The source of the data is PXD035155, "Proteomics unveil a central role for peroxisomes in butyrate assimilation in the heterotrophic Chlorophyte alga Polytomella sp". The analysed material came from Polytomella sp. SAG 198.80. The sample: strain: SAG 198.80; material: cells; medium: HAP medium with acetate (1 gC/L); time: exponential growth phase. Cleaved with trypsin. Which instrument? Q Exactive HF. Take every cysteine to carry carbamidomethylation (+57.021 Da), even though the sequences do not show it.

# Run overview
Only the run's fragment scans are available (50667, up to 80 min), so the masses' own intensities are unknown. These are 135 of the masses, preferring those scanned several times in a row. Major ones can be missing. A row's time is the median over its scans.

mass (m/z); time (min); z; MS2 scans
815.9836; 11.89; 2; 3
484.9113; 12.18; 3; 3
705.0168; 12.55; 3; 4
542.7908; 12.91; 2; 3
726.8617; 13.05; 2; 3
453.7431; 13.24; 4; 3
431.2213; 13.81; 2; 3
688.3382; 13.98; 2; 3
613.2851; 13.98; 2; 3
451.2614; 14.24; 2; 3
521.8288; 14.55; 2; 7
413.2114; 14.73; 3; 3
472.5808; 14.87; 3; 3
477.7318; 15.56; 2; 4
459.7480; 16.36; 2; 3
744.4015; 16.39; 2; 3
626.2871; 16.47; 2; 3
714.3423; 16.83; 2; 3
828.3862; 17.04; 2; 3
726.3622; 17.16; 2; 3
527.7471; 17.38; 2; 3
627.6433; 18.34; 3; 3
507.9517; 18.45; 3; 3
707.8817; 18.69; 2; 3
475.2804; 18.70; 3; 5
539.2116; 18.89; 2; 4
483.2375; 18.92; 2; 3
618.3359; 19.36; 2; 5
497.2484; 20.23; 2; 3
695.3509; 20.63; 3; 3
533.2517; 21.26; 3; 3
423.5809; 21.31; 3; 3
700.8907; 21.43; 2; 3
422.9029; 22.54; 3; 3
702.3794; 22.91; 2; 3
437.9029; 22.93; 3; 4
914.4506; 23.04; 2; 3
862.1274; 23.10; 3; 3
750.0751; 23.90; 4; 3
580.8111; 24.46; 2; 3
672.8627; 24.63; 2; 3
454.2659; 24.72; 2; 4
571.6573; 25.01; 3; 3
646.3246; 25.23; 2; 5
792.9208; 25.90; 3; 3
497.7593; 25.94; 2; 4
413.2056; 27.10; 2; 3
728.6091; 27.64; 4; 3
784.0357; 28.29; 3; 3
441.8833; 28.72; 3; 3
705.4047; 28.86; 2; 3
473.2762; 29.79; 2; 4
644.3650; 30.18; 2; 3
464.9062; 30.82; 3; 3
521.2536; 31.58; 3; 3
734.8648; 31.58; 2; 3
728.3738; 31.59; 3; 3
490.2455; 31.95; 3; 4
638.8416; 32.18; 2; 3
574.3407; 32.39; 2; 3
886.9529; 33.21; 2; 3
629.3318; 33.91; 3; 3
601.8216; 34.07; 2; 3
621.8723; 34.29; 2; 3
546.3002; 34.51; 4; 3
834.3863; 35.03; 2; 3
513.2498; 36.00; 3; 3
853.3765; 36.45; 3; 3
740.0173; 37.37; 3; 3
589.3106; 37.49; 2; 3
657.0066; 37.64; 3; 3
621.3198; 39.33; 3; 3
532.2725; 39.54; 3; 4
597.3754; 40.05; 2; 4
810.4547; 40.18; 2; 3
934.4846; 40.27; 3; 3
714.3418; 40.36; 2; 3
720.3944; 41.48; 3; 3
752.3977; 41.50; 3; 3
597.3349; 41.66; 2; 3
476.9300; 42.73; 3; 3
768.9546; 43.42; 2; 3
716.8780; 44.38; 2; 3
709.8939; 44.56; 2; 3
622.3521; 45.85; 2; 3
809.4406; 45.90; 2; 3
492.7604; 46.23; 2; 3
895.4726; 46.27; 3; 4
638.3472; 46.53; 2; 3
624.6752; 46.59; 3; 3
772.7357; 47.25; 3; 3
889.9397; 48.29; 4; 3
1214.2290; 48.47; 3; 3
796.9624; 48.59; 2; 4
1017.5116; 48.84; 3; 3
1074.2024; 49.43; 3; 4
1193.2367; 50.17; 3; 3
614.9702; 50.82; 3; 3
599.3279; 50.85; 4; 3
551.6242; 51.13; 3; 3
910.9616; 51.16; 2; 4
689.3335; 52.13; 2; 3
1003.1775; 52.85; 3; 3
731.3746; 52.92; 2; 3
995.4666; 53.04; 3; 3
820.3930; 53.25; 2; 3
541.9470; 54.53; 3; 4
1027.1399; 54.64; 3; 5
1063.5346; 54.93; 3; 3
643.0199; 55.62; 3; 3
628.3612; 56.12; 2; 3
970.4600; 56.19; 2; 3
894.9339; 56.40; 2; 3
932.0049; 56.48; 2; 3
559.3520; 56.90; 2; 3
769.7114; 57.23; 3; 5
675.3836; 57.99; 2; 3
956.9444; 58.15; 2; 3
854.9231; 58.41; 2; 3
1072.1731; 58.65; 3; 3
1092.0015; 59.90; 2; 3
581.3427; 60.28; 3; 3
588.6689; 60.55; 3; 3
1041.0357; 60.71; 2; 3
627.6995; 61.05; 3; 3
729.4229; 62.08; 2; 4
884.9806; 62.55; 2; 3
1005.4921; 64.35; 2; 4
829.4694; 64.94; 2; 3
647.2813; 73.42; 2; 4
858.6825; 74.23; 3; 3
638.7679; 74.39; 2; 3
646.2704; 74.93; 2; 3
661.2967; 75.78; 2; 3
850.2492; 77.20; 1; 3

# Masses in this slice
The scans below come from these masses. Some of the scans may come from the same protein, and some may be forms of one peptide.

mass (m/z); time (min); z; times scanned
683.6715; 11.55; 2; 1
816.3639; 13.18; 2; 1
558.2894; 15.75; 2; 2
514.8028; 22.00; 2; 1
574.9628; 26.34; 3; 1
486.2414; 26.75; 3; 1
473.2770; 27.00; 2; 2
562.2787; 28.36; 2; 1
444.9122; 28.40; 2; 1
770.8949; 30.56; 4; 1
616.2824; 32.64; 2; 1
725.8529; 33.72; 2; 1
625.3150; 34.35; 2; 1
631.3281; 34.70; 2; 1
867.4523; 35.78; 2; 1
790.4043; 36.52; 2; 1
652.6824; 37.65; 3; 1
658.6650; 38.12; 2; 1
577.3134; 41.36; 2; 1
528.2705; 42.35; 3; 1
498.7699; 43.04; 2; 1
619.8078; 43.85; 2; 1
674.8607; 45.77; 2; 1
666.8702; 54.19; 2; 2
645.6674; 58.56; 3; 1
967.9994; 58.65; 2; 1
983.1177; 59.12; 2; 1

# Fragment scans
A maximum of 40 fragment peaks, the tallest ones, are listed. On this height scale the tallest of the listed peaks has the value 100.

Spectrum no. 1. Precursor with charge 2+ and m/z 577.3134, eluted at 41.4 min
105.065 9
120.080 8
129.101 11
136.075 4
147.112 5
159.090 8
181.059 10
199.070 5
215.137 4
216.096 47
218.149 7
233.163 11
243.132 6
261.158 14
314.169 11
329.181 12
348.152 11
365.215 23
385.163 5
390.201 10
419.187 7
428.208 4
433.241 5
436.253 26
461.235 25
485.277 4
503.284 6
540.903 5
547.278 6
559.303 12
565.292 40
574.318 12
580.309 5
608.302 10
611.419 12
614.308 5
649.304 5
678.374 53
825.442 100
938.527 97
Peak labels:
imm F: 120.080
y1-H2O: 129.101
y1: 147.112
b2-NH3: 199.070
int IE-CO: 215.137
b2: 216.096
y2: 218.149
int LF-CO: 233.163
int IE: 243.132
int LF: 261.158
int IEA: 314.169
b3: 329.181
int EAF: 348.152
y3: 365.215
int FIE: 390.201
int EAFA: 419.187
y4: 436.253
int FIEA: 461.235
int LFIE: 503.284
y5-H2O: 547.278
y5: 565.292
y6: 678.374
y7: 825.442
y8: 938.527
Match: SQLFIEAFAK (very high, 99%)
Source protein: T-complex protein 1 subunit eta (PPAR00522_LOCUS4952, A0A7S0UPR3, Polytomella parva)

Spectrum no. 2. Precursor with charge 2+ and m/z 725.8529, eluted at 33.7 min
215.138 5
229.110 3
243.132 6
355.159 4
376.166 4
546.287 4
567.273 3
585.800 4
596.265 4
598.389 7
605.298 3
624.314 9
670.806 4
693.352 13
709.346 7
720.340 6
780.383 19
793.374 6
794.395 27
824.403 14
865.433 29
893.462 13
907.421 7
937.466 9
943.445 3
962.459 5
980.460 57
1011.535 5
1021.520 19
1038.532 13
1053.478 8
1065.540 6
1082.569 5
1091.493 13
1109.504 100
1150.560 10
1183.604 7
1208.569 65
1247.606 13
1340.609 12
Peak labels:
a2: 215.138
b2: 243.132
y4: 546.287
y5: 693.352
y6: 794.395
y7: 865.433
y8-H2O: 962.459
y8: 980.460
y9-H2O: 1091.493
y9: 1109.504
y10: 1208.569
Match: ELVEDATFELER (very high, 99%)
Source protein: TRASH domain-containing protein (PPAR00522_LOCUS17349, A0A7S0VFH0, Polytomella parva)

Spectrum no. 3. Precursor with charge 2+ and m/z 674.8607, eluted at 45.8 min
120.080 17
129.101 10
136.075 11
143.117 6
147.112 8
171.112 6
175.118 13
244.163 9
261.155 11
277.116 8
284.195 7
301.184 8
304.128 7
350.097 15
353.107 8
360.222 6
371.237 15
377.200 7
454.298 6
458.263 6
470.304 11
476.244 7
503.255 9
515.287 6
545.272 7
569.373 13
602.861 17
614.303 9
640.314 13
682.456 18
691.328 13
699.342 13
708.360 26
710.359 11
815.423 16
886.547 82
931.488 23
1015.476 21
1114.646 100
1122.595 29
Peak labels:
imm F: 120.080
int LG-CO: 143.117
int LG: 171.112
y1: 175.118
int FL: 261.155
b3: 350.097
y3: 371.237
y4: 470.304
y5: 569.373
y6: 682.456
b8-CH4SO: 815.423
y8: 886.547
y10: 1114.646
Match: SM[Oxidation]DLGFLVVPVR (very high, 99%)
Source protein: serine C-palmitoyltransferase (PPAR00522_LOCUS22142, A0A7S0VX77, Polytomella parva)

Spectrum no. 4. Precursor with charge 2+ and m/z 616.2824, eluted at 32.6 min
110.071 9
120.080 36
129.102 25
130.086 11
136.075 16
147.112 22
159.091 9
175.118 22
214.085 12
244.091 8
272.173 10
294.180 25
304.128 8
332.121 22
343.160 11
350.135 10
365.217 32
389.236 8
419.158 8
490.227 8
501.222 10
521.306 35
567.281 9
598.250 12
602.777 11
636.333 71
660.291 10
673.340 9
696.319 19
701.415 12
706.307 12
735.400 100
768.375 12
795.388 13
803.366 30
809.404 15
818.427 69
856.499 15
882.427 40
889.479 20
Peak labels:
imm F: 120.080
y1-H2O: 129.102
y1-NH3: 130.086
y1: 147.112
y2: 294.180
b3-H2O: 332.121
int DGVA: 343.160
b3: 350.135
y3: 365.217
int M[Oxidation]VDG: 419.158
y5: 521.306
y6: 636.333
y7: 735.400
y8: 882.427
Match: DSFM[Oxidation]VDGVAFK (very high, 99%)
Source protein: T-complex protein 1 subunit eta (PPAR00522_LOCUS4952, A0A7S0UPR3, Polytomella parva)

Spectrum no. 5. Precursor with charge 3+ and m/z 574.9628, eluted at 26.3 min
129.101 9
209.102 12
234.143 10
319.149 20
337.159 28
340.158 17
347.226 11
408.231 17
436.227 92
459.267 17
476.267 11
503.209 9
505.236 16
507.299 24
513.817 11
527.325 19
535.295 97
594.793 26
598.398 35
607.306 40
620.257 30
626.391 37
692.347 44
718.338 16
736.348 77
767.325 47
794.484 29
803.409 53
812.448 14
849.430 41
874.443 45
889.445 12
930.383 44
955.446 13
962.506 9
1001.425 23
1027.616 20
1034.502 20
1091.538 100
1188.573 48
Peak labels:
y1-H2O: 129.101
b2: 209.102
y2: 234.143
b3-H2O: 319.149
b3: 337.159
int PGGGA: 340.158
y3: 347.226
a4: 408.231
b4: 436.227
y4: 476.267
int IEME: 503.209
a5: 507.299
b5: 535.295
y12++: 594.793
y5: 607.306
y6-H2O: 718.338
y6: 736.348
b9: 803.409
y7: 849.430
b10: 874.443
y10: 1034.502
y11: 1091.538
y12: 1188.573
Match: HAQVVPGGGAIEMELSK (very high, 99%)
Source protein: T-complex protein 1 subunit eta (PPAR00522_LOCUS4952, A0A7S0UPR3, Polytomella parva)

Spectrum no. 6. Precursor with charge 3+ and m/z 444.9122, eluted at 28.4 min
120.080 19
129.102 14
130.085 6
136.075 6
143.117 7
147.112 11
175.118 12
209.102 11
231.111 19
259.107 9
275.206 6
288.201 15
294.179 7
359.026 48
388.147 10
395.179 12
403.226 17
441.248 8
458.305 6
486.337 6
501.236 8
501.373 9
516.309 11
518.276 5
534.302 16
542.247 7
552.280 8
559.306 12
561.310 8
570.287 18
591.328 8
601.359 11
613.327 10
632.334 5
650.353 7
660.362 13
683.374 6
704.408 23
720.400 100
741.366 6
Peak labels:
imm F: 120.080
y1-H2O: 129.102
y1-NH3: 130.085
y1: 147.112
b2: 209.102
y2: 294.179
y3: 441.248
y4-H2O: 552.280
b5-H2O: 561.310
y4: 570.287
b6: 650.353
y5: 683.374
Match: AHKLEALEFFK (very high, 99%)
Source protein: Uncharacterized protein (PPAR00522_LOCUS6147, A0A7S0YGV5, Polytomella parva)

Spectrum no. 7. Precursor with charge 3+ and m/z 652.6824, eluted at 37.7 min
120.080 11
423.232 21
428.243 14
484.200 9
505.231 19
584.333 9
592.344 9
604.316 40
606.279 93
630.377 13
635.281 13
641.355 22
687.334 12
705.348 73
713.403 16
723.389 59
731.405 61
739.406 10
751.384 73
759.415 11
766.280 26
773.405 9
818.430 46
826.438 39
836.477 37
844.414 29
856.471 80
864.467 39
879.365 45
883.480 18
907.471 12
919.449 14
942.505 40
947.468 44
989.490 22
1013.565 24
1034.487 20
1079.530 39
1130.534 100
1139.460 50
Peak labels:
imm F: 120.080
int PEAAD: 484.200
b5: 584.333
y12-H2O++: 604.316
y6: 630.377
b6-H2O: 713.403
b6: 731.405
y7: 759.415
y8: 856.471
b8: 942.505
Match: KLQDVFPNASPEAADLLK (high, 90%)
Source protein: Mitogen-activated protein kinase (PPAR00522_LOCUS16724, A0A7S0VD35, Polytomella parva)

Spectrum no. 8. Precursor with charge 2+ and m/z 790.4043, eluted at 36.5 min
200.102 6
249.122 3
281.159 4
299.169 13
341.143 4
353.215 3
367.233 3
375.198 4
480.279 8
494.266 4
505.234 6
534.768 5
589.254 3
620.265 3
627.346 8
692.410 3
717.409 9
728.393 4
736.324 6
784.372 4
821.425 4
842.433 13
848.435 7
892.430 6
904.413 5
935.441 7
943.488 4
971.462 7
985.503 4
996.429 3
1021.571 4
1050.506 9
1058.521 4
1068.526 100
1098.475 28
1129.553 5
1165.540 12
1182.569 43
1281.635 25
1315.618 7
Peak labels: none
Match: unknown

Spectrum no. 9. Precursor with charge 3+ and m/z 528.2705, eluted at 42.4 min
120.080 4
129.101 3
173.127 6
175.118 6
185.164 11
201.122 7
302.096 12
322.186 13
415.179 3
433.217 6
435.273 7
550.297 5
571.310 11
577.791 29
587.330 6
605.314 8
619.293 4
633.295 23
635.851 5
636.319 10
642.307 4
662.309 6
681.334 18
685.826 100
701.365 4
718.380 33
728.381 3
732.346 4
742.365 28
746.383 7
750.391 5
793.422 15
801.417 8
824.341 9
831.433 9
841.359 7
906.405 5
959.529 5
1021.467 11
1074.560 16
Peak labels:
imm F: 120.080
y1: 175.118
y2: 322.186
y6++: 433.217
y3: 435.273
y4: 550.297
y5-NH3: 662.309
b6: 718.380
Match: M[Oxidation]LFRPGWEDIFR (low, 60%); else other (low, 40%)
Source protein: Uncharacterized protein (PPAR00522_LOCUS11124, A0A7S0UYB5, Polytomella parva), if the peptide is right

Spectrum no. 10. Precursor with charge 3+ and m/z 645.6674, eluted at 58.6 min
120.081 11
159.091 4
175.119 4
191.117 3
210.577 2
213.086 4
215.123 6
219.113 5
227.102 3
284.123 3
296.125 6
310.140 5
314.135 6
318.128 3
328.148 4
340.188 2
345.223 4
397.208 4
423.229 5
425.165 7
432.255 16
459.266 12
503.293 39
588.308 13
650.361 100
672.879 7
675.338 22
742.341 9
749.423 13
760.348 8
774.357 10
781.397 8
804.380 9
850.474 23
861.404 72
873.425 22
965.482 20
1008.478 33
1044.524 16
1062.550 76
Peak labels:
imm F: 120.081
y1: 175.119
a2: 191.117
int DP: 213.086
b2: 219.113
int PE: 227.102
int PDT-H2O: 296.125
int PET-H2O: 310.140
int PDT: 314.135
int PET: 328.148
y3: 345.223
y4: 432.255
y5: 503.293
y6: 650.361
b7-H2O: 742.341
y7: 749.423
b7: 760.348
y8: 850.474
b8: 873.425
y10: 1062.550
Match: FAVDPETLPDTVFASIGR (very high, 99%)
Source protein: Uncharacterized protein (PPAR00522_LOCUS6147, A0A7S0YGV5, Polytomella parva)
Apparently also in the isolation window: GPELLTMWFGESEANVR, 3+, precursor 645.98. Ions: b3 284.123, b4 397.208, y4 459.266, y5 588.308, y6 675.338, y7 804.380, y8 861.404

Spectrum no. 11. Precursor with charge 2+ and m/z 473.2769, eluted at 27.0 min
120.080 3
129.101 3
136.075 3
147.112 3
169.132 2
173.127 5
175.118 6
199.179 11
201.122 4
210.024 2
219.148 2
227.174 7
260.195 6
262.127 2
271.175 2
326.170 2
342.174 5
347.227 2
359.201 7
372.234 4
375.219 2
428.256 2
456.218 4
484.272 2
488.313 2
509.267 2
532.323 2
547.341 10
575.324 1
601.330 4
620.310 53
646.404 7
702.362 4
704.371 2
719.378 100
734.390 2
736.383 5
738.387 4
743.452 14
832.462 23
Peak labels:
imm F: 120.080
y1: 175.118
a2: 199.179
b2: 227.174
y3-NH3: 342.174
y3: 359.201
y4-NH3: 456.218
y5: 620.310
y6: 719.378
y7: 832.462
Match: LLVFNPSR (high, 90%)
Source protein: Mitogen-activated protein kinase (PPAR00522_LOCUS16724, A0A7S0VD35, Polytomella parva)

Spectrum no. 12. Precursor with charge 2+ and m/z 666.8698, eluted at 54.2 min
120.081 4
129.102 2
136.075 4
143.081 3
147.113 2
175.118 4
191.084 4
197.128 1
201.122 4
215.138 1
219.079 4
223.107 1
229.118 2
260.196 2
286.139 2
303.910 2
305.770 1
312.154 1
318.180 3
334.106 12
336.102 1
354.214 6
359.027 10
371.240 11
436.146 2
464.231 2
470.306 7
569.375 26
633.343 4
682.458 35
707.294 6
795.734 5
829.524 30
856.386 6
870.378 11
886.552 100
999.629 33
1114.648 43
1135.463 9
Against scan 3, this peptide measures about 15.98 Da lighter. Shared peaks include that scan's y1, y3, y4, y5, y6, y8 and y10.
Peak labels:
imm F: 120.081
y1: 175.118
a2: 191.084
int VP: 197.128
int DL-CO: 201.122
b2: 219.079
int DL: 229.118
int DLG: 286.139
int LGF: 318.180
b3: 334.106
y3-NH3: 354.214
y3: 371.240
y4: 470.306
y5: 569.375
y6: 682.458
y7: 829.524
y8: 886.552
y9: 999.629
y10: 1114.648
Match: SMDLGFLVVPVR (very high, 99%)
Source protein: serine C-palmitoyltransferase (PPAR00522_LOCUS22142, A0A7S0VX77, Polytomella parva)

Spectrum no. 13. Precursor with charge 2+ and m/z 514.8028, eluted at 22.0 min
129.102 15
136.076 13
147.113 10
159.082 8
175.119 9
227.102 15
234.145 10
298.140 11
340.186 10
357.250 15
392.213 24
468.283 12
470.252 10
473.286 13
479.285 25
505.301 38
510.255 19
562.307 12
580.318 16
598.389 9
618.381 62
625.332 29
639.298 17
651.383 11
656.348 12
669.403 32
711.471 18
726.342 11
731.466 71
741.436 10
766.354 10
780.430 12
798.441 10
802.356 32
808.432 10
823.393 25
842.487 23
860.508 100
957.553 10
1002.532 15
Peak labels:
y1-H2O: 129.102
y1: 147.113
int PE: 227.102
b3: 298.140
int PEI: 340.186
y4: 392.213
y9++: 479.285
y5: 505.301
y6: 618.381
y7: 731.466
y8: 860.508
y9: 957.553
Match: APEILLGSTK (very high, 99%)
Source protein: Mitogen-activated protein kinase (PPAR00522_LOCUS16724, A0A7S0VD35, Polytomella parva)

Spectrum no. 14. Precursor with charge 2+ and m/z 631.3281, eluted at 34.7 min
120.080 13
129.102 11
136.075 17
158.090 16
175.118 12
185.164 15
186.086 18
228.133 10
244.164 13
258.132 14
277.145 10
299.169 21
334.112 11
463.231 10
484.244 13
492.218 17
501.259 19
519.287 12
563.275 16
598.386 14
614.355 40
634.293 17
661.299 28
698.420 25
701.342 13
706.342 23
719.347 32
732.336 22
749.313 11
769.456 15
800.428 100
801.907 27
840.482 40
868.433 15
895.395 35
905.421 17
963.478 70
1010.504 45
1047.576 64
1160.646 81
Peak labels:
y1-H2O: 129.102
imm Y: 136.075
a2: 158.090
b2: 186.086
y2: 244.164
b3: 299.169
int LYW: 463.231
y4-NH3: 484.244
y4: 501.259
y5: 614.355
y6: 800.428
y7: 963.478
Match: NALYWIQEPK (very high, 99%)
Source protein: Uncharacterized protein (PPAR00522_LOCUS16612, A0A7S0VCV9, Polytomella parva)

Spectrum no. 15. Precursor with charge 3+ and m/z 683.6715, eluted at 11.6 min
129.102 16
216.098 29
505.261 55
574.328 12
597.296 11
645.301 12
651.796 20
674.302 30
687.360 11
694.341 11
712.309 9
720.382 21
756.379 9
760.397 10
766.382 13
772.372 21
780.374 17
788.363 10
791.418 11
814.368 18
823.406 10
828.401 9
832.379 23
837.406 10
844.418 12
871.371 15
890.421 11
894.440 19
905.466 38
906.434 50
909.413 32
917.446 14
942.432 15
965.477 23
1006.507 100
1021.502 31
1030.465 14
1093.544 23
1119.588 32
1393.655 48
Peak labels:
y1-H2O: 129.102
b2: 216.098
y5: 505.261
y7: 720.382
y15-NH3++: 788.363
y8: 791.418
y16-H2O++: 823.406
y9: 905.466
y18++: 917.446
y10: 1006.507
y11: 1119.588
y13: 1393.655
Match: SQIGAQANCITNASKPSSSK (high, 90%)
Source protein: Peptidase M16 N-terminal domain-containing protein (PPAR00522_LOCUS18541, A0A7S0VD42, Polytomella parva)

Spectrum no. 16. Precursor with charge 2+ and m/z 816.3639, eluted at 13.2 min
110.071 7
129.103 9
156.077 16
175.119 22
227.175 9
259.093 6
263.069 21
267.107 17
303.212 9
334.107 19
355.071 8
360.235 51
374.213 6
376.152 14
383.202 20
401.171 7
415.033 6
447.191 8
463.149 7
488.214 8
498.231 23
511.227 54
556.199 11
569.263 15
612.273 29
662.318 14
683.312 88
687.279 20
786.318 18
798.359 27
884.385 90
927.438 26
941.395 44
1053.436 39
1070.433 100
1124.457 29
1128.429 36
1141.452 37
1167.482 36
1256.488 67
Peak labels:
imm H: 110.071
y1: 156.077
b2: 227.175
int EE: 259.093
int M[Oxidation]D: 263.069
y2-NH3: 267.107
int M[Oxidation]DA: 334.107
b3: 374.213
int LM[Oxidation]D: 376.152
y3: 383.202
int LM[Oxidation]DA: 447.191
int M[Oxidation]DAE: 463.149
y4: 498.231
y5: 569.263
y6: 683.312
y8: 941.395
y9: 1070.433
y10-NH3: 1124.457
y11: 1256.488
Match: LLM[Oxidation]DAEEENADVQH via the M+2 peak (very high, 99%)
Source protein: TRASH domain-containing protein (PPAR00522_LOCUS17349, A0A7S0VFH0, Polytomella parva)

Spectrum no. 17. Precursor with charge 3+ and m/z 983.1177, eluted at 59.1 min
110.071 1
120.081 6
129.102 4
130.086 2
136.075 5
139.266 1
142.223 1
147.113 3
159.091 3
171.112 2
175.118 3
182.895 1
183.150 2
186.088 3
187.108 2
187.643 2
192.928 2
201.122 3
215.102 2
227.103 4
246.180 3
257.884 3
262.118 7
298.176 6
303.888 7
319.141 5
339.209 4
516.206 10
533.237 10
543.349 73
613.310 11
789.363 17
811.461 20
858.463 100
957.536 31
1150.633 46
Peak labels:
imm F: 120.081
y1-H2O: 129.102
y1-NH3: 130.086
imm Y: 136.075
y1: 147.113
imm W: 159.091
int VD-CO: 187.108
int SL: 201.122
int VD: 215.102
int EP: 227.103
y2: 246.180
b2: 262.118
int PSL: 298.176
b3: 319.141
b5-NH3: 516.206
b5: 533.237
y5: 543.349
y7: 858.463
y8: 957.536
Match: NFGVDVNSGDICDTYDAFVWEPSLVK (high, 90%)
Source protein: T-complex protein 1 subunit eta (PPAR00522_LOCUS4952, A0A7S0UPR3, Polytomella parva)

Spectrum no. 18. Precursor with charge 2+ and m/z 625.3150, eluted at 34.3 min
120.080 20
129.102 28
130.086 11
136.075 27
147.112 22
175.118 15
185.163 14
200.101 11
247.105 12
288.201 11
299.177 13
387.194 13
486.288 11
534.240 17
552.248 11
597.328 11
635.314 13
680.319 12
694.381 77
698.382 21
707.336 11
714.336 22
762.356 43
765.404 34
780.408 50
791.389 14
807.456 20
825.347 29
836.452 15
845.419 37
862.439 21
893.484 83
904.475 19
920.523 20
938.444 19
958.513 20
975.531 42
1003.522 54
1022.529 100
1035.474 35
Peak labels:
imm F: 120.080
y1-H2O: 129.102
y1-NH3: 130.086
imm Y: 136.075
y1: 147.112
b4-H2O: 534.240
b4: 552.248
y5: 698.382
b6-H2O: 825.347
y6: 845.419
b7-H2O: 938.444
y7: 958.513
Match: QYIM[Oxidation]YQLFK (very high, 99%)
Source protein: Mitogen-activated protein kinase (PPAR00522_LOCUS16724, A0A7S0VD35, Polytomella parva)

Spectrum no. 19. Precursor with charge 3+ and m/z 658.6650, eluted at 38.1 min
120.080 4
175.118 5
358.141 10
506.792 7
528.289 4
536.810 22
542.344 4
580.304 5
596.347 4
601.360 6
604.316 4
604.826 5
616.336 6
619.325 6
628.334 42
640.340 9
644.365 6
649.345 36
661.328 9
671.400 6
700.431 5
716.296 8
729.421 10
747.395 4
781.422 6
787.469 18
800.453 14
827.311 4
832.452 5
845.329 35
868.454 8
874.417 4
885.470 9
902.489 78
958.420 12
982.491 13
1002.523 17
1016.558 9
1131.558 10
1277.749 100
Peak labels:
imm F: 120.080
y1: 175.118
b3-H2O: 358.141
y5: 644.365
y6: 781.422
y7: 868.454
y8: 982.491
Match: EVM[Oxidation]FLQDLNSHENIIR (high, 90%)
Source protein: Mitogen-activated protein kinase (PPAR00522_LOCUS16724, A0A7S0VD35, Polytomella parva)

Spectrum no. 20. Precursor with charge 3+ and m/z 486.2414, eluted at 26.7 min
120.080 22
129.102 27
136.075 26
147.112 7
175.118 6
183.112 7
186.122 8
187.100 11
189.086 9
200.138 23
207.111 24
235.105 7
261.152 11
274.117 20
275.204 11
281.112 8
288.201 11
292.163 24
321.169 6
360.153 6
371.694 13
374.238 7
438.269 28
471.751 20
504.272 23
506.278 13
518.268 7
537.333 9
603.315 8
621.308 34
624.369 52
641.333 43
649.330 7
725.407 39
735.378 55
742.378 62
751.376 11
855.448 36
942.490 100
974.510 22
Peak labels:
y1: 175.118
a2: 274.117
y2: 288.201
y5++: 321.169
y6++: 371.694
y8++: 471.751
y4: 504.272
y5: 641.333
y6: 742.378
y8: 942.490
Match: DWNVSLTHSELR (very high, 99%)
Source protein: Uncharacterized protein (PPAR00522_LOCUS16420, A0A7S0YQU5, Polytomella parva)

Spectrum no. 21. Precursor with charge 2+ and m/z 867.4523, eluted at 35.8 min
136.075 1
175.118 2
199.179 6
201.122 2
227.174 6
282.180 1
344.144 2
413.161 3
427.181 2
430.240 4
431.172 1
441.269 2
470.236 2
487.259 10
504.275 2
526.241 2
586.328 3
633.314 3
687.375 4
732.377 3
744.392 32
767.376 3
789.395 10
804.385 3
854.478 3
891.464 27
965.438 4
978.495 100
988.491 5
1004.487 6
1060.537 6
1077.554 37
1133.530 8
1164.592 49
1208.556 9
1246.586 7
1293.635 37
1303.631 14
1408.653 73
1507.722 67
Peak labels:
y1: 175.118
a2: 199.179
int TV: 201.122
b2: 227.174
int VDE: 344.144
y4: 430.240
int VDES: 431.172
b4: 441.269
y5-NH3: 470.236
y5: 487.259
y6: 586.328
y7: 687.375
y8: 744.392
y9: 891.464
y10: 978.495
y11-NH3: 1060.537
y11: 1077.554
y12: 1164.592
y13: 1293.635
y14: 1408.653
y15: 1507.722
Match: LIVDESVSFGTVGPTGR (very high, 99%)
Source protein: serine C-palmitoyltransferase (PPAR00522_LOCUS22142, A0A7S0VX77, Polytomella parva)

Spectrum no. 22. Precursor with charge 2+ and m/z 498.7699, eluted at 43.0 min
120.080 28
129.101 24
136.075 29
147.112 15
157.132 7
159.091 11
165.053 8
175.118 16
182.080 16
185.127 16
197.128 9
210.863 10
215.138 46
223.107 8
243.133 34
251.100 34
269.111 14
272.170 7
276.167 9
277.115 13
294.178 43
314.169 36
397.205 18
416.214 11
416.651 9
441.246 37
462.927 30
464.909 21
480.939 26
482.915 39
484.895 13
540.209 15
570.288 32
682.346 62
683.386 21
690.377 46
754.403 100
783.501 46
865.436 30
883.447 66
Relative to scan 6, the neutral mass is about 336.19 Da lighter. The peaks in common include scan 6's y1, y2, y3 and y4. Shifted by that mass: scan 6's b6 to 314.169 (b3 here).
Peak labels:
imm F: 120.080
y1-H2O: 129.101
y1: 147.112
int AL-CO: 157.132
int AL: 185.127
a2: 215.138
b2: 243.133
y2-H2O: 276.167
int EF: 277.115
y2: 294.178
b3: 314.169
y3: 441.246
y4: 570.288
y6: 754.403
y7-H2O: 865.436
y7: 883.447
Match: LEALEFFK (very high, 99%)
Source protein: Uncharacterized protein (PPAR00522_LOCUS6147, A0A7S0YGV5, Polytomella parva)

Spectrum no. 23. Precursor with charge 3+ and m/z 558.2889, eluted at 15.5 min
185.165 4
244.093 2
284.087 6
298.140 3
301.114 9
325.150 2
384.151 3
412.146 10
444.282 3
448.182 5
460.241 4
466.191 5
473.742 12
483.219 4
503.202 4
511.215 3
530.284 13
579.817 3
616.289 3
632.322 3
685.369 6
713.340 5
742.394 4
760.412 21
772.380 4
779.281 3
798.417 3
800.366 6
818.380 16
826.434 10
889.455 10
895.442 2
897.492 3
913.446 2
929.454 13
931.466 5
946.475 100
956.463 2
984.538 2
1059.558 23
Peak labels: none
Match: unknown

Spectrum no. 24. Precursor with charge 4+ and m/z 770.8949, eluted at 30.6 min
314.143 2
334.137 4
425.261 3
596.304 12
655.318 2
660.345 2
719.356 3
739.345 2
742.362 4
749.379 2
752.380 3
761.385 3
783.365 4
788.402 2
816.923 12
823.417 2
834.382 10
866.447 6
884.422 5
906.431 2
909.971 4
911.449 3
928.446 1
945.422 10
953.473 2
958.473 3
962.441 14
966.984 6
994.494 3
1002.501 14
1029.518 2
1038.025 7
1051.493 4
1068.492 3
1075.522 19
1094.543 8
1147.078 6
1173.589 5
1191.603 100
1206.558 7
Peak labels:
int GGQA: 314.143
y3: 425.261
y11++: 596.304
y12++: 660.345
y7: 783.365
b9: 788.402
y16++: 816.923
y17++: 866.447
y8: 884.422
y18++: 909.971
y19-NH3++: 958.473
y19++: 966.984
y20++: 1002.501
y21-NH3++: 1029.518
y21++: 1038.025
y10: 1094.543
y23++: 1147.078
y11-H2O: 1173.589
y11: 1191.603
Match: LSTAATAATAFAANSVGGQAKPPLTGEGDHLR (high, 90%)
Source protein: serine C-palmitoyltransferase (PPAR00522_LOCUS22142, A0A7S0VX77, Polytomella parva)
Apparently also in the isolation window: GEFMLQDSADAIDK, 2+, precursor 770.34. Ions: b3 334.137, y8 834.382, y10 1075.522, y11 1206.558

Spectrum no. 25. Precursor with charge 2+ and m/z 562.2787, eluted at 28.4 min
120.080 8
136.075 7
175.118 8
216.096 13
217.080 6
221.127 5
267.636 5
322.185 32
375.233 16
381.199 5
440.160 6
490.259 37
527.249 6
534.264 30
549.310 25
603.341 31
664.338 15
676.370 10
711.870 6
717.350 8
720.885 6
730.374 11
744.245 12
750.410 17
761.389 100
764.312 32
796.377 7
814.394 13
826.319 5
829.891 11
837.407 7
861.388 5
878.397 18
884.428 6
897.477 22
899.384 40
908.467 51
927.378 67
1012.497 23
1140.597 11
Peak labels:
imm F: 120.080
y1: 175.118
b2: 216.096
y2: 322.185
y6++: 381.199
y4: 549.310
y5: 664.338
y6: 761.389
Match: SQFPDVQFR (very high, 99%)
Source protein: Uncharacterized protein (PPAR00522_LOCUS6147, A0A7S0YGV5, Polytomella parva)

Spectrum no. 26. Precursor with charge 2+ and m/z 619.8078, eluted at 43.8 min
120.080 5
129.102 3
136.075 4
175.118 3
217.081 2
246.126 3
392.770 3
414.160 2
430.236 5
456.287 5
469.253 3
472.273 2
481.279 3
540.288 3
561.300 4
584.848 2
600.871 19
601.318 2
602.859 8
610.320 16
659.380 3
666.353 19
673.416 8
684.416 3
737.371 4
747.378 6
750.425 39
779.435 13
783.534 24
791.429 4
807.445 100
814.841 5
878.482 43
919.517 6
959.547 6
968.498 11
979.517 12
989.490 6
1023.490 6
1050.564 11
Peak labels:
imm F: 120.080
y1: 175.118
int DT: 217.081
b5-H2O: 414.160
y3: 469.253
y4: 540.288
y6: 750.425
y7: 807.445
y8: 878.482
Match: SGDTAGPLAFFR (very high, 99%)
Source protein: 3-hydroxyisobutyryl-CoA hydrolase (PPAR00522_LOCUS14719, A0A7S0YNW8, Polytomella parva)

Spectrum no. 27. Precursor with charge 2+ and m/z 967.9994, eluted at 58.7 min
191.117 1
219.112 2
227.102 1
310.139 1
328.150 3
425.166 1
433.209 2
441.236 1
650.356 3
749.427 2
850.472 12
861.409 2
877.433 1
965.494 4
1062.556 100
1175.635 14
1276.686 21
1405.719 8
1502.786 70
The same neutral mass as scan 10, in a different charge state and at about the same time. Recurring here: that scan's b2, y6, y7, y8 and y10.
Peak labels:
a2: 191.117
b2: 219.112
int PE: 227.102
int PET-H2O: 310.139
int PET: 328.150
b4: 433.209
int PETL: 441.236
y6: 650.356
y7: 749.427
y8: 850.472
y9: 965.494
y10: 1062.556
y11: 1175.635
y12: 1276.686
y13: 1405.719
y14: 1502.786
Match: FAVDPETLPDTVFASIGR (very high, 99%)
Source protein: Uncharacterized protein (PPAR00522_LOCUS6147, A0A7S0YGV5, Polytomella parva)

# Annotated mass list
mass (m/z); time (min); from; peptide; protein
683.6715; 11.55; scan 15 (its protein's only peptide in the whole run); SQIGAQANCITNASKPSSSK; Peptidase M16 N-terminal domain-containing protein (A0A7S0VD42) (rests on one peptide)
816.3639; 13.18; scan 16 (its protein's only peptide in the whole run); LLM[Oxidation]DAEEENADVQH via the M+2 peak; TRASH domain-containing protein (A0A7S0VFH0) (rests on one peptide)
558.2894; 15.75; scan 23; unlabelled; -
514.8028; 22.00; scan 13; APEILLGSTK; Mitogen-activated protein kinase (A0A7S0VD35)
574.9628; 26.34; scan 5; HAQVVPGGGAIEMELSK; T-complex protein 1 subunit eta (A0A7S0UPR3)
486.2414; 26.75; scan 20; DWNVSLTHSELR; Uncharacterized protein (A0A7S0YQU5)
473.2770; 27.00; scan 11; LLVFNPSR; Mitogen-activated protein kinase (A0A7S0VD35)
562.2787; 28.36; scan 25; SQFPDVQFR; Uncharacterized protein (A0A7S0YGV5)
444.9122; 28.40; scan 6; AHKLEALEFFK; Uncharacterized protein (A0A7S0YGV5)
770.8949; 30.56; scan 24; LSTAATAATAFAANSVGGQAKPPLTGEGDHLR; serine C-palmitoyltransferase (A0A7S0VX77)
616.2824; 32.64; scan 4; DSFM[Oxidation]VDGVAFK; T-complex protein 1 subunit eta (A0A7S0UPR3)
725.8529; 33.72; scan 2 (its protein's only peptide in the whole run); ELVEDATFELER; TRASH domain-containing protein (A0A7S0VFH0) (rests on one peptide)
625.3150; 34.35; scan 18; QYIM[Oxidation]YQLFK; Mitogen-activated protein kinase (A0A7S0VD35)
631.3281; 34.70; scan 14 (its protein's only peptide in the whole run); NALYWIQEPK; Uncharacterized protein (A0A7S0VCV9) (rests on one peptide)
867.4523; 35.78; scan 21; LIVDESVSFGTVGPTGR; serine C-palmitoyltransferase (A0A7S0VX77)
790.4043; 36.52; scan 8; unlabelled; -
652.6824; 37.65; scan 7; KLQDVFPNASPEAADLLK; Mitogen-activated protein kinase (A0A7S0VD35)
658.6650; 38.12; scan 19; EVM[Oxidation]FLQDLNSHENIIR; Mitogen-activated protein kinase (A0A7S0VD35)
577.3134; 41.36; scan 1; SQLFIEAFAK; T-complex protein 1 subunit eta (A0A7S0UPR3)
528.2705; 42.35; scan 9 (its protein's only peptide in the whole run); M[Oxidation]LFRPGWEDIFR (uncertain); Uncharacterized protein (A0A7S0UYB5), if the peptide is right (rests on one peptide)
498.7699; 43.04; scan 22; LEALEFFK; Uncharacterized protein (A0A7S0YGV5)
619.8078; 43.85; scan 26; SGDTAGPLAFFR; 3-hydroxyisobutyryl-CoA hydrolase (A0A7S0YNW8)
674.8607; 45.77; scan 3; SM[Oxidation]DLGFLVVPVR; serine C-palmitoyltransferase (A0A7S0VX77)
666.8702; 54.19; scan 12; SMDLGFLVVPVR; serine C-palmitoyltransferase (A0A7S0VX77)
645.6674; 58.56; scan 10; FAVDPETLPDTVFASIGR; Uncharacterized protein (A0A7S0YGV5)
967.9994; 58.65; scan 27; FAVDPETLPDTVFASIGR; Uncharacterized protein (A0A7S0YGV5)
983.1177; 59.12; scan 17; NFGVDVNSGDICDTYDAFVWEPSLVK; T-complex protein 1 subunit eta (A0A7S0UPR3)

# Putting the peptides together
- Scans 1, 4, 5 and 17: 4 peptides of T-complex protein 1 subunit eta (PPAR00522_LOCUS4952, A0A7S0UPR3, Polytomella parva). These scans cover residues 213-223, 408-424, 437-446 and 483-508 of its 567 residues.
- Scans 2 and 16: 2 peptides of TRASH domain-containing protein (PPAR00522_LOCUS17349, A0A7S0VFH0, Polytomella parva). These scans cover residues 62-73 and 147-160 of its 160 residues.
- Scans 3, 12, 21 and 24: 3 peptides of serine C-palmitoyltransferase (PPAR00522_LOCUS22142, A0A7S0VX77, Polytomella parva). These scans cover residues 306-322, 391-422 and 569-580 of its 628 residues.
- Scans 6, 10, 22, 25 and 27: 4 peptides of Uncharacterized protein (PPAR00522_LOCUS6147, A0A7S0YGV5, Polytomella parva). These scans cover residues 85-93, 234-244 and 246-263 of its 317 residues.
- Scans 7, 11, 13, 18 and 19: 5 peptides of Mitogen-activated protein kinase (PPAR00522_LOCUS16724, A0A7S0VD35, Polytomella parva). These scans cover residues 61-76, 115-123, 186-195, 265-282 and 284-291 of its 500 residues.